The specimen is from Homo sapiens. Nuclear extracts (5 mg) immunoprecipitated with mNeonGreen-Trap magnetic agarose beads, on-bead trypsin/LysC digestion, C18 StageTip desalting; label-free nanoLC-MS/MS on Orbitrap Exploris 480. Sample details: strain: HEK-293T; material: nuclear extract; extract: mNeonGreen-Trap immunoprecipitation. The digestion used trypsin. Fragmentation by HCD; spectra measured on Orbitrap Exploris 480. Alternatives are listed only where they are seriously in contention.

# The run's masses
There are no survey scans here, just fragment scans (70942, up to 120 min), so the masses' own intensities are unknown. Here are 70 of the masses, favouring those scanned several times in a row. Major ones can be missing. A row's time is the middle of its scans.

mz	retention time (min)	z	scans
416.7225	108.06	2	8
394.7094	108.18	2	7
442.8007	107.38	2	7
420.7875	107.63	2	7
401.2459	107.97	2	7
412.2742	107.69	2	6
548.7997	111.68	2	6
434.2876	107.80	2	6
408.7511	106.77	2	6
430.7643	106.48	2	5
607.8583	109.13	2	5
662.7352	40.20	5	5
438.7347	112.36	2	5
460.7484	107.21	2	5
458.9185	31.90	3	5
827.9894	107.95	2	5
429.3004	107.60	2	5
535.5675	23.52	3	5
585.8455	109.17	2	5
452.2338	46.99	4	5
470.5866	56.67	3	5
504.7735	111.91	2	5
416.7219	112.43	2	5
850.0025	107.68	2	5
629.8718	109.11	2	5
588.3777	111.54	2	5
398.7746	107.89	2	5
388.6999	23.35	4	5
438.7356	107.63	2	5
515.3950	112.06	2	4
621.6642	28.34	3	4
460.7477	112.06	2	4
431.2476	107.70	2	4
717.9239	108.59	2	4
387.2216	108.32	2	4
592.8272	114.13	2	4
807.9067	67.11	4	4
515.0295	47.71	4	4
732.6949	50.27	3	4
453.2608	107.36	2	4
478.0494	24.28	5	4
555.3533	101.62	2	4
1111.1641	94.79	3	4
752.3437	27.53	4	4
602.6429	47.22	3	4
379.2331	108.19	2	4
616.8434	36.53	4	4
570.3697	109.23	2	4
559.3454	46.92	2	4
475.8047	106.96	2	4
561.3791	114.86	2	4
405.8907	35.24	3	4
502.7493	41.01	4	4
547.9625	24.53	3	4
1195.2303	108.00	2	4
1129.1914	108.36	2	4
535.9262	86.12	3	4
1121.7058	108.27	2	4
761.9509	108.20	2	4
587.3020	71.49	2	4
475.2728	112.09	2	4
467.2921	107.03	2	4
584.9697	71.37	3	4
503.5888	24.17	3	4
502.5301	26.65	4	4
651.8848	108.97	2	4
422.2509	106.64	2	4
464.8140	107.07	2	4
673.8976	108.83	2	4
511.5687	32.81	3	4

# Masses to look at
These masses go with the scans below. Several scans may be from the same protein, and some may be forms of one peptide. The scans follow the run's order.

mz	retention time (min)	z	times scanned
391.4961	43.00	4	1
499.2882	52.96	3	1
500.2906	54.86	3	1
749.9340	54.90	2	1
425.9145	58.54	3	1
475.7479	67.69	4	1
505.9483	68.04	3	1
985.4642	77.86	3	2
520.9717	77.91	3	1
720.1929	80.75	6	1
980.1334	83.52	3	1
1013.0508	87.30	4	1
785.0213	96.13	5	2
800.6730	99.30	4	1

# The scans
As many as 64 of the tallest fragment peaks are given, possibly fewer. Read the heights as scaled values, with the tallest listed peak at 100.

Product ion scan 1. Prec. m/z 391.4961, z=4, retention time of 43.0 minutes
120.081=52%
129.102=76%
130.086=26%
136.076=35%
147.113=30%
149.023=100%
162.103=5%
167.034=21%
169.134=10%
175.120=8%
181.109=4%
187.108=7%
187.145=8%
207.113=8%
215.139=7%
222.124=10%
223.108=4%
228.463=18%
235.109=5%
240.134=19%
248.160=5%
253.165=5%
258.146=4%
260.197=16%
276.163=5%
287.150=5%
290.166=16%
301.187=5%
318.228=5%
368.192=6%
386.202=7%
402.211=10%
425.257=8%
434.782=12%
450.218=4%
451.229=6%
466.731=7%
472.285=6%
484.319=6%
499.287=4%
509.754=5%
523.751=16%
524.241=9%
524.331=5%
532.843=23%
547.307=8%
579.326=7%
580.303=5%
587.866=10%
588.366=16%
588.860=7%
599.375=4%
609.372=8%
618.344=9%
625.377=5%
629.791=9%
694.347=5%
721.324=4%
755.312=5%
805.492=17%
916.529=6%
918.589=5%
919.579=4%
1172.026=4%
Best candidate: IEKQPVLRPLELK
Estimated probability: 99%
Protein: Uncharacterized protein C2orf42 (C2orf42, Q9NWW7)
Identified fragments:
147.11 → y(1)
260.20 → y(2)
599.38 → y(5)
434.78 → y(7)²⁺
484.32 → y(8)²⁺
532.84 → y(9)²⁺
499.29 → b(4)
587.87 → b(10)²⁺
129.10 → y(1)-H2O
130.09 → y(1)-NH3
524.33 → y(9)-NH3²⁺
588.37 → y(10)-NH3²⁺
215.14 → a(2)
368.19 → internal-EKQ-H2O
386.20 → internal-EKQ

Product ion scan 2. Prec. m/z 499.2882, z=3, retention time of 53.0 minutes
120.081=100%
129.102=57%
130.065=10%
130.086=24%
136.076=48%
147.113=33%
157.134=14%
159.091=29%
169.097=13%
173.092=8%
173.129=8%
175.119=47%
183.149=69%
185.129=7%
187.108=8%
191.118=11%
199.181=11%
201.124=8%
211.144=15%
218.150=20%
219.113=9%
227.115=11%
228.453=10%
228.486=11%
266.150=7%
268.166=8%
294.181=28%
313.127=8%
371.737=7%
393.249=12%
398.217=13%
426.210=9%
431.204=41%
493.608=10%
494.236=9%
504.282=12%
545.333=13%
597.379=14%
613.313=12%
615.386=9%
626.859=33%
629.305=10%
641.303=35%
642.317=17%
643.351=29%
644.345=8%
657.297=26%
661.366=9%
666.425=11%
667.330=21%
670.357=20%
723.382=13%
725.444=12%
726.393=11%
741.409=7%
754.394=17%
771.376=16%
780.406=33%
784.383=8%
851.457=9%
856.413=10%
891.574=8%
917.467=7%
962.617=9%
Best candidate: SRYSFIQALVRR
Estimated probability: 99%
Protein: Nuclear pore complex protein Nup205 (NUP205, Q92621)
Identified fragments:
175.12 → y(1)
371.74 → y(6)²⁺
545.33 → y(9)²⁺
626.86 → y(10)²⁺
494.24 → b(4)
641.30 → b(5)
754.39 → b(6)
661.37 → b(11)²⁺
597.38 → y(5)-NH3
725.44 → y(6)-NH3
227.12 → b(2)-NH3
613.31 → a(5)
726.39 → a(6)
493.61 → p-NH3³⁺
120.08 → immonium F
136.08 → immonium Y

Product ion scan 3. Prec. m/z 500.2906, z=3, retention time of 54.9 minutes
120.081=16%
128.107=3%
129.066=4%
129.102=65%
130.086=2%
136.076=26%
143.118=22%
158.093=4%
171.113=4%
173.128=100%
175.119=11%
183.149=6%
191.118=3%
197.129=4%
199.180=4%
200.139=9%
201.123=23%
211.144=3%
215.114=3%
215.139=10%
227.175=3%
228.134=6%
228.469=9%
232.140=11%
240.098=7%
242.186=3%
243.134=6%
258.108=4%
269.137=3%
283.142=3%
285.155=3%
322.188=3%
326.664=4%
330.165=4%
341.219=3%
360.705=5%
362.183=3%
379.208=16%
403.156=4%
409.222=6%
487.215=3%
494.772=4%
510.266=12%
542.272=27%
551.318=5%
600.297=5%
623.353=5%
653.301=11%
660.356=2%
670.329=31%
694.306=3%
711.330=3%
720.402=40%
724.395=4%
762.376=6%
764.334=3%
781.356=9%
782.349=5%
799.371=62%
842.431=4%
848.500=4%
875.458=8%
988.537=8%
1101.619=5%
Best candidate: GLNIILISRNEEK
Estimated probability: 90%
Protein: Inactive hydroxysteroid dehydrogenase-like protein 1 (HSDL1, Q3SXM5)
Identified fragments:
762.38 → y(6)
875.46 → y(7)
988.54 → y(8)
494.77 → y(8)²⁺
1101.62 → y(9)
551.32 → y(9)²⁺
171.11 → b(2)
285.16 → b(3)
129.10 → y(1)-H2O
130.09 → y(1)-NH3
143.12 → a(2)
Probable second peptide in the scan: YKDGTELELKENDIKPLTSFR (5+), giving y(1) 175.12, y(2) 322.19, y(3) 409.22, y(4) 510.27, y(5) 623.35, b(6) 694.31, y(6) 720.40, y(7) 848.50

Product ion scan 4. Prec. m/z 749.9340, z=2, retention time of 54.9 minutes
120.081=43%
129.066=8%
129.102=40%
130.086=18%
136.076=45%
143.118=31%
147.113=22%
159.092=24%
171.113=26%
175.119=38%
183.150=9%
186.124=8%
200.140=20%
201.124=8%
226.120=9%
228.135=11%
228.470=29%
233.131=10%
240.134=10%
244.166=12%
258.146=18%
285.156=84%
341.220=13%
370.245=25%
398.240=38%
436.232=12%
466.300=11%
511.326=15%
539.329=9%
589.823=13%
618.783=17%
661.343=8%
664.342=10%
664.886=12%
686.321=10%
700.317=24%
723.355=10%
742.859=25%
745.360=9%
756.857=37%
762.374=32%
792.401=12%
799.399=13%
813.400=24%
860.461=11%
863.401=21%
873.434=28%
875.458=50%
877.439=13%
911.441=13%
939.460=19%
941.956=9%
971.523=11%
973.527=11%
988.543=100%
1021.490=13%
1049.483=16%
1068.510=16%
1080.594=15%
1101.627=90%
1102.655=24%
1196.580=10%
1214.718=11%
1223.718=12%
The same neutral mass as scan 3, in a different charge state and at about the same time. Shared peaks include that scan's b(2), b(3), y(6), y(7), y(8) and y(9).
Best candidate: GLNIILISRNEEK
Estimated probability: 99%
Protein: Inactive hydroxysteroid dehydrogenase-like protein 1 (HSDL1, Q3SXM5)
Identified fragments:
147.11 → y(1)
762.37 → y(6)
875.46 → y(7)
988.54 → y(8)
1101.63 → y(9)
1214.72 → y(10)
664.89 → y(11)²⁺
171.11 → b(2)
285.16 → b(3)
398.24 → b(4)
511.33 → b(5)
1223.72 → b(11)
129.10 → y(1)-H2O
130.09 → y(1)-NH3
258.15 → y(2)-H2O
971.52 → y(8)-NH3
539.33 → b(10)-NH3²⁺
143.12 → a(2)
370.25 → a(4)
200.14 → internal-LN-CO
201.12 → internal-IS
228.14 → internal-LN
341.22 → internal-LNI

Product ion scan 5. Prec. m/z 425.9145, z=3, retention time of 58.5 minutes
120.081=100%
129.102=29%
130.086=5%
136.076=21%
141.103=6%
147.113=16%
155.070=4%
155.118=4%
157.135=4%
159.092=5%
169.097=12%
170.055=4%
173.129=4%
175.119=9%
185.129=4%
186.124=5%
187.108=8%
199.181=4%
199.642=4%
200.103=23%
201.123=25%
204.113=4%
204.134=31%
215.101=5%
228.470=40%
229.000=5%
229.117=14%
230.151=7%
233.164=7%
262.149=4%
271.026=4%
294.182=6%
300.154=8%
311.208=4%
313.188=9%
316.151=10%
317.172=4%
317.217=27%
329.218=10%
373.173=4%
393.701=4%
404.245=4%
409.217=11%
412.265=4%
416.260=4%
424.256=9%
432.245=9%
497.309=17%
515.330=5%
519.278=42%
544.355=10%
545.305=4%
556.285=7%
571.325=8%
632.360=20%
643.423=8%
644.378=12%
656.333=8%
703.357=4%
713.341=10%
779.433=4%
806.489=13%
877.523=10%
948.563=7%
Best candidate: TKVPAFLSDLGK
Estimated probability: 99%
Protein: Uncharacterized protein C2orf42 (C2orf42, Q9NWW7)
Identified fragments:
147.11 → y(1)
204.13 → y(2)
317.22 → y(3)
432.25 → y(4)
519.28 → y(5)
632.36 → y(6)
779.43 → y(7)
230.15 → b(2)
329.22 → b(3)
497.31 → b(5)
644.38 → b(6)
129.10 → y(1)-H2O
130.09 → y(1)-NH3
186.12 → y(2)-H2O
187.11 → y(2)-NH3
311.21 → b(3)-H2O
141.10 → internal-PA-CO
169.10 → internal-PA
173.13 → internal-LS-CO
201.12 → internal-LS
229.12 → internal-DL
316.15 → internal-LSD
373.17 → internal-SDLG
120.08 → immonium F

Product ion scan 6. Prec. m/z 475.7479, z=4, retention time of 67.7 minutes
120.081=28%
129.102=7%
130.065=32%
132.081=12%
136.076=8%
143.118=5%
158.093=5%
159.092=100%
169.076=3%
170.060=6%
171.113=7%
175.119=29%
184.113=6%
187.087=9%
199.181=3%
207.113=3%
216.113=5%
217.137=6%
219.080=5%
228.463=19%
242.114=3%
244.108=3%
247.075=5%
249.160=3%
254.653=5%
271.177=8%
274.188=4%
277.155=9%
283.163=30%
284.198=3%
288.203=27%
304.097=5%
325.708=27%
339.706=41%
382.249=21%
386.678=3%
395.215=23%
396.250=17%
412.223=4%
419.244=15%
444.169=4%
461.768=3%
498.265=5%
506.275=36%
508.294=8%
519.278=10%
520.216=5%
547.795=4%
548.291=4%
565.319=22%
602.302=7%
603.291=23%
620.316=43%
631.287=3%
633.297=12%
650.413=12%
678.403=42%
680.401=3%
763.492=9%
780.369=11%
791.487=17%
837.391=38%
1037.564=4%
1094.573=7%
Best candidate: RTHLGLIMDGWNSMIR
Estimated probability: 99%
Protein: Phosphatidylinositol-3-phosphatase SAC1 (SACM1L, Q9NTJ5)
Identified fragments:
175.12 → y(1)
288.20 → y(2)
419.24 → y(3)
506.28 → y(4)
620.32 → y(5)
395.22 → b(3)
508.29 → b(4)
254.65 → b(4)²⁺
565.32 → b(5)
283.16 → b(5)²⁺
678.40 → b(6)
339.71 → b(6)²⁺
791.49 → b(7)
396.25 → b(7)²⁺
461.77 → b(8)²⁺
1037.56 → b(9)
519.28 → b(9)²⁺
1094.57 → b(10)
547.80 → b(10)²⁺
158.09 → y(1)-NH3
271.18 → y(2)-NH3
602.30 → y(5)-H2O
603.29 → y(5)-NH3
548.29 → b(5)-NH3
650.41 → a(6)
763.49 → a(7)
143.12 → internal-LG-CO
171.11 → internal-LG
216.11 → internal-GW-CO
219.08 → internal-SM
244.11 → internal-GW
247.08 → internal-MD
284.20 → internal-LGL
304.10 → internal-MDG
159.09 → immonium W

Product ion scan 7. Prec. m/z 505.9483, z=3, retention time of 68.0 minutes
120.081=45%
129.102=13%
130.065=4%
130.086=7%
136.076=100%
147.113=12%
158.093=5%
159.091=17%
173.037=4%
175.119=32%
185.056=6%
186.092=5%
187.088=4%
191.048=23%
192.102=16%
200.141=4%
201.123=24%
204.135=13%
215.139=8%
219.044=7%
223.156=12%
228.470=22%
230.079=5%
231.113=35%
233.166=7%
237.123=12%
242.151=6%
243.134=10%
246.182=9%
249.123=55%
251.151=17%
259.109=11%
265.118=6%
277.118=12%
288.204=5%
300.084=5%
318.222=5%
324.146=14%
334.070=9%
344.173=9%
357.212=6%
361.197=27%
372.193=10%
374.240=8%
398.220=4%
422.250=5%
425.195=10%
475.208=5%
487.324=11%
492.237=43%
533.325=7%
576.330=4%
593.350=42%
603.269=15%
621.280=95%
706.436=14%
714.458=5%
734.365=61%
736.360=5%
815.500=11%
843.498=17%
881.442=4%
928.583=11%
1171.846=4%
Best candidate: YTWHITNILQVK
Estimated probability: 99%
Protein: Uncharacterized protein C2orf42 (C2orf42, Q9NWW7)
Identified fragments:
147.11 → y(1)
246.18 → y(2)
374.24 → y(3)
487.32 → y(4)
714.46 → y(6)
815.50 → y(7)
928.58 → y(8)
533.33 → y(9)²⁺
265.12 → b(2)
129.10 → y(1)-H2O
130.09 → y(1)-NH3
357.21 → y(3)-NH3
237.12 → a(2)
425.20 → internal-TWH
136.08 → immonium Y
159.09 → immonium W
Probable second peptide in the scan: DCDINDDEFLHLPAHLR (4+), giving y(1) 175.12, b(2) 219.04, y(2) 288.20, b(3) 334.07, y(5) 593.35, y(6) 706.44, y(7) 843.50

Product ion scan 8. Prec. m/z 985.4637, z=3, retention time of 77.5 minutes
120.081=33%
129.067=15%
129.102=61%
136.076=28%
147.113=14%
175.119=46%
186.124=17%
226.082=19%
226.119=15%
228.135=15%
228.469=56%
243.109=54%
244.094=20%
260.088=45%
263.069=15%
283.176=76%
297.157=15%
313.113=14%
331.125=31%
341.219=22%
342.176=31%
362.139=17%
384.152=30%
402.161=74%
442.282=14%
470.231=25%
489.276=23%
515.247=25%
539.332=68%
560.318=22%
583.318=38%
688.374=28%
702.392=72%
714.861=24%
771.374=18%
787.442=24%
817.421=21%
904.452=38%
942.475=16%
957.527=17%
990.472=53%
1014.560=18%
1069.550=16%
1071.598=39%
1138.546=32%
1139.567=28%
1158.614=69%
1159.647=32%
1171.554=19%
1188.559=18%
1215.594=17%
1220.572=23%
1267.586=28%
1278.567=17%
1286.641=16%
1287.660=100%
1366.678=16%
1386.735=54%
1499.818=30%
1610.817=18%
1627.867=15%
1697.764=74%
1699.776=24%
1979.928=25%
Best candidate: SGDAAIVDM[Oxidation]VPGKPMCVESFSDYPPLGR
Estimated probability: 99%
Protein: Elongation factor 1-alpha 1 (EEF1A1, P68104) (or a close relative)
Identified fragments:
175.12 → y(1)
442.28 → y(4)
539.33 → y(5)
702.39 → y(6)
817.42 → y(7)
904.45 → y(8)
1138.55 → y(10)
1267.59 → y(11)
1366.68 → y(12)
1697.76 → y(15)
1979.93 → y(18)
990.47 → y(18)²⁺
1220.57 → y(22)²⁺
260.09 → b(3)
331.13 → b(4)
402.16 → b(5)
515.25 → b(6)
313.11 → b(4)-H2O
384.15 → b(5)-H2O
244.09 → internal-GDA
283.18 → internal-PGK
362.14 → internal-VDM[Oxidation]
120.08 → immonium F
136.08 → immonium Y

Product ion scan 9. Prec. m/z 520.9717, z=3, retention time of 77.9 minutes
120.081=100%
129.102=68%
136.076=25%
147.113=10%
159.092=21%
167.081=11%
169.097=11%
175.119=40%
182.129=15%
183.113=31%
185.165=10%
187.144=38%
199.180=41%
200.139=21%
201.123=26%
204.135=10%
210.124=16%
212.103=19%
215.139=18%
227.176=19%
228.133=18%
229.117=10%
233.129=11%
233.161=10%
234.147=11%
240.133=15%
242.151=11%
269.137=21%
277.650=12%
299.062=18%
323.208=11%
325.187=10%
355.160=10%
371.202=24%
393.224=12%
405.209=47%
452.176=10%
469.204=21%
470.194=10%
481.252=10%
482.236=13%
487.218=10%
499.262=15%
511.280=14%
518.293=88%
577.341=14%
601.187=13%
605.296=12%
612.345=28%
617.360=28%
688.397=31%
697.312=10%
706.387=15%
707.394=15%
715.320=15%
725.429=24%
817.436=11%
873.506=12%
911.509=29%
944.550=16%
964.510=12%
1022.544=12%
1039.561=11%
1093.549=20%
Best candidate: LLLKEFEAVLTER
Estimated probability: 99%
Protein: Coiled-coil domain-containing protein 127 (CCDC127, Q96BQ5)
Identified fragments:
175.12 → y(1)
405.21 → y(3)
518.29 → y(4)
617.36 → y(5)
688.40 → y(6)
817.44 → y(7)
964.51 → y(8)
1093.55 → y(9)
227.18 → b(2)
873.51 → b(7)
944.55 → b(8)
199.18 → a(2)
120.08 → immonium F
Probable second peptide in the scan: EKDNIDITLQWLIQHSK (4+), giving y(1) 147.11, y(2) 234.15, y(3) 371.20, y(4) 499.26, y(5) 612.35, b(6) 715.32, y(6) 725.43, y(7) 911.51, y(8) 1039.56

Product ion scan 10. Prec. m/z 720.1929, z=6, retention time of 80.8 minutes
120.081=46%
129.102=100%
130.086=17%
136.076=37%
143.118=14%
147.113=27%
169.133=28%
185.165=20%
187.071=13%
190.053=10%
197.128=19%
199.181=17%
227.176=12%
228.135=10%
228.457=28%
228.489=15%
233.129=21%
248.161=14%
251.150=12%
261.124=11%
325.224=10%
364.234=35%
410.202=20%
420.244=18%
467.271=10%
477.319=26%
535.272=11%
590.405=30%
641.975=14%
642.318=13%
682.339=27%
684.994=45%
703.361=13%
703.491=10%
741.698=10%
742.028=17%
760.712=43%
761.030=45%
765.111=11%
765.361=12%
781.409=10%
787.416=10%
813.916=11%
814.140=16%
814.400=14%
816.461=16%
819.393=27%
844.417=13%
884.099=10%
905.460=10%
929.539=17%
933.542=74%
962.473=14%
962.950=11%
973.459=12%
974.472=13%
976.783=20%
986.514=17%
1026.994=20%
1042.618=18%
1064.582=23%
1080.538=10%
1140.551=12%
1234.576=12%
Best candidate: LLHLLLDDMPVKPYSDGEGGIEDENRSVSGFLHFDTATK
Estimated probability: 90%
Protein: Nuclear pore complex protein Nup205 (NUP205, Q92621)
Identified fragments:
147.11 → y(1)
248.16 → y(2)
420.24 → y(4)
535.27 → y(5)
682.34 → y(6)
819.39 → y(7)
410.20 → y(7)²⁺
962.47 → y(17)²⁺
641.98 → y(17)³⁺
1026.99 → y(18)²⁺
684.99 → y(18)³⁺
741.70 → y(20)³⁺
1140.55 → y(21)²⁺
760.71 → y(21)³⁺
976.78 → y(27)³⁺
227.18 → b(2)
364.23 → b(3)
477.32 → b(4)
590.41 → b(5)
703.49 → b(6)
933.54 → b(8)
467.27 → b(8)²⁺
1064.58 → b(9)
129.10 → y(1)-H2O
130.09 → y(1)-NH3
816.46 → b(14)-NH3²⁺
199.18 → a(2)
169.13 → internal-PV-CO
187.07 → internal-GE
197.13 → internal-PV
228.14 → internal-GGI
233.13 → internal-PY-CO
251.15 → internal-LH
261.12 → internal-PY
325.22 → internal-PVK
120.08 → immonium F
136.08 → immonium Y
742.03 → y(20)³⁺ M+1

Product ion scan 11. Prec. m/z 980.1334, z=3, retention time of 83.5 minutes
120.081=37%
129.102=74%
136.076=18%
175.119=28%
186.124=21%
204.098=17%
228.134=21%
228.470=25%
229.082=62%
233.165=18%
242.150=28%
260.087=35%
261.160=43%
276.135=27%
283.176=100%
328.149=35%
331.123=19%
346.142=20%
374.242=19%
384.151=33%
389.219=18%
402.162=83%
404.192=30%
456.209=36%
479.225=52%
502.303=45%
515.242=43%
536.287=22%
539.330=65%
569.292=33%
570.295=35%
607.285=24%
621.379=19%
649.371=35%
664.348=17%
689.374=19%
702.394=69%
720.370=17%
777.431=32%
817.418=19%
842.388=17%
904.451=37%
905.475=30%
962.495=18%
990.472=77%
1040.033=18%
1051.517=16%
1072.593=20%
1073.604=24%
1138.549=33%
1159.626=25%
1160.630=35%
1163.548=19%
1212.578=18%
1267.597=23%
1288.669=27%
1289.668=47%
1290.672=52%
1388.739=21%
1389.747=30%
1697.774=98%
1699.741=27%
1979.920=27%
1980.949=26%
Relative to scan 8, this peptide measures about 15.99 Da lighter. Shared peaks include that scan's y(6), y(7), y(8), y(10), y(11), y(15), y(18) and y(18)²⁺. Shifted by that mass, divided by the ion's charge: that scan's y(22)²⁺ to 1212.58.
Best candidate: SGDAAIVDMVPGKPMCVESFSDYPPLGR
Estimated probability: 99%
Protein: Elongation factor 1-alpha 1 (EEF1A1, P68104) (or a close relative)
Identified fragments:
175.12 → y(1)
539.33 → y(5)
702.39 → y(6)
817.42 → y(7)
904.45 → y(8)
1051.52 → y(9)
1138.55 → y(10)
1267.60 → y(11)
1697.77 → y(15)
1979.92 → y(18)
990.47 → y(18)²⁺
1212.58 → y(22)²⁺
260.09 → b(3)
331.12 → b(4)
402.16 → b(5)
515.24 → b(6)
384.15 → b(5)-H2O
283.18 → internal-PGK
346.14 → internal-VDM
120.08 → immonium F
136.08 → immonium Y

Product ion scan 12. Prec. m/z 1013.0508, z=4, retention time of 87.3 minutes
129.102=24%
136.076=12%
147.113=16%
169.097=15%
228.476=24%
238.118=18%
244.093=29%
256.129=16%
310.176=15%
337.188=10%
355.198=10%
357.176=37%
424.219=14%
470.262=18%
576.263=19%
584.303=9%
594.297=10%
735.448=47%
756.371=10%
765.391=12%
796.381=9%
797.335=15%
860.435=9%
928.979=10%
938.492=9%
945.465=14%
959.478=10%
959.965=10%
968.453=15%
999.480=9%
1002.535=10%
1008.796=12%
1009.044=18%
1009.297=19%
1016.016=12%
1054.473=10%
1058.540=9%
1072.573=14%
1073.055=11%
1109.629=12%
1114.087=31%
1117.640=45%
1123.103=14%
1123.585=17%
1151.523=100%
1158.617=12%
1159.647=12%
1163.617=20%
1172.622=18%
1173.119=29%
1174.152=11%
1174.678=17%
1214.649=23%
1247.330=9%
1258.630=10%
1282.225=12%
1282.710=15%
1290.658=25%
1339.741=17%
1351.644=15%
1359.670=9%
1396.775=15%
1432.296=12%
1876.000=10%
Best candidate: KDGNASGTTLLEALDCILPPTRPTDKPLRLPLQDVYK
Estimated probability: 90%
Protein: Elongation factor 1-alpha 1 (EEF1A1, P68104) (or a close relative)
Identified fragments:
147.11 → y(1)
310.18 → y(2)
735.45 → y(12)²⁺
1117.64 → y(19)²⁺
1282.23 → y(22)²⁺
1339.74 → y(23)²⁺
1159.65 → y(31)³⁺
945.47 → b(10)
1058.54 → b(11)
594.30 → b(12)²⁺
1258.63 → b(13)
1290.66 → b(25)²⁺
1247.33 → b(35)³⁺
129.10 → y(1)-H2O
1008.80 → p-NH3⁴⁺
136.08 → immonium Y
1009.04 → p-NH3⁴⁺ M+1
1009.30 → p-NH3⁴⁺ M+2
Probable second peptide in the scan: DQLLPEKGCGLAPPHYPTLLTVPASVSLPSGISMDTESK (4+), giving b(2) 244.09, b(3) 357.18, b(4) 470.26, y(7) 797.34, y(10) 1054.47, y(11) 1151.52, y(13) 1351.64

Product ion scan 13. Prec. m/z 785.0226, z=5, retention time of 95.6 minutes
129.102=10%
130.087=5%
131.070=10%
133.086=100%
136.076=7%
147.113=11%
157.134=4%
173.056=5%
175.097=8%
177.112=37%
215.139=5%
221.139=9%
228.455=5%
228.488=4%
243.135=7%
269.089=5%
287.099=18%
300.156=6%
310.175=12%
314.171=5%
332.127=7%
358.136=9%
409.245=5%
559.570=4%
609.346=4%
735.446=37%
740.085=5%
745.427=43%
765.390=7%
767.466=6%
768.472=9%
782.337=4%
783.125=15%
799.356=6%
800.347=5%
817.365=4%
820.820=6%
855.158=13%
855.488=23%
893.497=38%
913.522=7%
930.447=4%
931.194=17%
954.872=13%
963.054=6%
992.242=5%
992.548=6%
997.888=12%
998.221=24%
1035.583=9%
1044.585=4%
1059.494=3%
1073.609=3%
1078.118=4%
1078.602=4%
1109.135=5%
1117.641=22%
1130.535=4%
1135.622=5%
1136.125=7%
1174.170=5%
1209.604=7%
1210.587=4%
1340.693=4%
Against scan 12, this peptide measures about 128.10 Da lighter. The peaks in common include that scan's y(1), y(2), y(12)²⁺ and y(19)²⁺. Moved by the same mass: that scan's b(10) to 817.37 (b(9) here), b(11) to 930.45 (b(10) here), b(13) to 1130.54 (b(12) here).
Best candidate: DGNASGTTLLEALDCILPPTRPTDKPLRLPLQDVYK
Estimated probability: 90%
Protein: Elongation factor 1-alpha 1 (EEF1A1, P68104) (or a close relative)
Identified fragments:
147.11 → y(1)
310.18 → y(2)
409.25 → y(3)
735.45 → y(12)²⁺
1117.64 → y(19)²⁺
745.43 → y(19)³⁺
1174.17 → y(20)²⁺
783.13 → y(20)³⁺
820.82 → y(21)³⁺
855.16 → y(22)³⁺
893.50 → y(23)³⁺
931.19 → y(24)³⁺
954.87 → y(25)³⁺
997.89 → y(26)³⁺
1035.58 → y(27)³⁺
173.06 → b(2)
287.10 → b(3)
358.14 → b(4)
817.37 → b(9)
930.45 → b(10)
1059.49 → b(11)
1130.54 → b(12)
129.10 → y(1)-H2O
130.09 → y(1)-NH3
1109.14 → y(19)-NH3²⁺
269.09 → b(3)-H2O
799.36 → b(9)-H2O
800.35 → b(9)-NH3
215.14 → internal-TL
243.14 → internal-LE
300.16 → internal-ALD
314.17 → internal-LEA
332.13 → internal-LDC
136.08 → immonium Y
855.49 → y(22)³⁺ M+1
998.22 → y(26)³⁺ M+1

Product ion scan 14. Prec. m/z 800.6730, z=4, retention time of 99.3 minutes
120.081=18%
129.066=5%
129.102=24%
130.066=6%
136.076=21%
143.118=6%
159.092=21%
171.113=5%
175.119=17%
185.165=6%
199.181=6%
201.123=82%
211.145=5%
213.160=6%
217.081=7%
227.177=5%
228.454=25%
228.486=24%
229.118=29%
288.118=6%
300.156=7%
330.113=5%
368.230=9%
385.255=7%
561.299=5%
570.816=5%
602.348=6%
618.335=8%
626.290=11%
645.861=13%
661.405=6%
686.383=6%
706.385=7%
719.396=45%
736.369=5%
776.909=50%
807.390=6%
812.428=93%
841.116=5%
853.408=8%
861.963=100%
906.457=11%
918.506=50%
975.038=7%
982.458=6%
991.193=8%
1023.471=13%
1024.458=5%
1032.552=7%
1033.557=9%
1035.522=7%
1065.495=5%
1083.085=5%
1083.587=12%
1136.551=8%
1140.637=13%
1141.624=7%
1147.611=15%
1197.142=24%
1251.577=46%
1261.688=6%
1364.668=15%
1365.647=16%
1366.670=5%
Best candidate: DIADTYKVETDIIVADFSSGREIYLPIR
Estimated probability: 90%
Protein: Inactive hydroxysteroid dehydrogenase-like protein 1 (HSDL1, Q3SXM5)
Identified fragments:
175.12 → y(1)
385.26 → y(3)
661.41 → y(5)
602.35 → y(10)²⁺
645.86 → y(11)²⁺
719.40 → y(12)²⁺
776.91 → y(13)²⁺
812.43 → y(14)²⁺
861.96 → y(15)²⁺
918.51 → y(16)²⁺
975.04 → y(17)²⁺
1032.55 → y(18)²⁺
1083.09 → y(19)²⁺
1147.61 → y(20)²⁺
1197.14 → y(21)²⁺
991.19 → y(26)³⁺
229.12 → b(2)
300.16 → b(3)
807.39 → b(7)
906.46 → b(8)
1136.55 → b(10)
1251.58 → b(11)
626.29 → b(11)²⁺
1364.67 → b(12)
368.23 → y(3)-NH3
201.12 → a(2)
143.12 → internal-VA-CO
171.11 → internal-VA
185.17 → internal-IV-CO
199.18 → internal-II-CO
211.15 → internal-LP
213.16 → internal-IV
217.08 → internal-DT
227.18 → internal-II
288.12 → internal-ADT
120.08 → immonium F
136.08 → immonium Y
1083.59 → y(19)²⁺ M+1

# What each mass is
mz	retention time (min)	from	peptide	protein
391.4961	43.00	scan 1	IEKQPVLRPLELK	C2orf42
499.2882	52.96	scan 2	SRYSFIQALVRR	NUP205
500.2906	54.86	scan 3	GLNIILISRNEEK	HSDL1
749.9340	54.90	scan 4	GLNIILISRNEEK	HSDL1
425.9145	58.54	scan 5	TKVPAFLSDLGK	C2orf42
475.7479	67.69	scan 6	RTHLGLIMDGWNSMIR	SACM1L
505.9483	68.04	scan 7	YTWHITNILQVK	C2orf42
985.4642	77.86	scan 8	SGDAAIVDM[Oxidation]VPGKPMCVESFSDYPPLGR	EEF1A1 (or a close relative)
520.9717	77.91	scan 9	LLLKEFEAVLTER	CCDC127
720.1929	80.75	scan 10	LLHLLLDDMPVKPYSDGEGGIEDENRSVSGFLHFDTATK	NUP205
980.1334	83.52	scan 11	SGDAAIVDMVPGKPMCVESFSDYPPLGR	EEF1A1 (or a close relative)
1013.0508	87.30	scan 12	KDGNASGTTLLEALDCILPPTRPTDKPLRLPLQDVYK	EEF1A1 (or a close relative)
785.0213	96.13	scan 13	DGNASGTTLLEALDCILPPTRPTDKPLRLPLQDVYK	EEF1A1 (or a close relative)
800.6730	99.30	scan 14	DIADTYKVETDIIVADFSSGREIYLPIR	HSDL1

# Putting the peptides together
- Scans 1, 5 and 7: 3 peptides of Uncharacterized protein C2orf42 (C2orf42, Q9NWW7). These scans cover residues 8-19, 433-444 and 488-500 of its 574 residues.
- Scans 2 and 10: 2 peptides of Nuclear pore complex protein Nup205 (NUP205, Q92621). These scans cover residues 1139-1177 and 1991-2002 of its 2012 residues.
- Scans 3, 4 and 14: 2 peptides of Inactive hydroxysteroid dehydrogenase-like protein 1 (HSDL1, Q3SXM5). These scans cover residues 91-103 and 110-137 of its 330 residues.
- Scans 8, 11, 12 and 13: 3 peptides of Elongation factor 1-alpha 1 (EEF1A1, P68104). These scans cover residues 219-255 and 396-423 of its 462 residues. Each could also come from a close relative.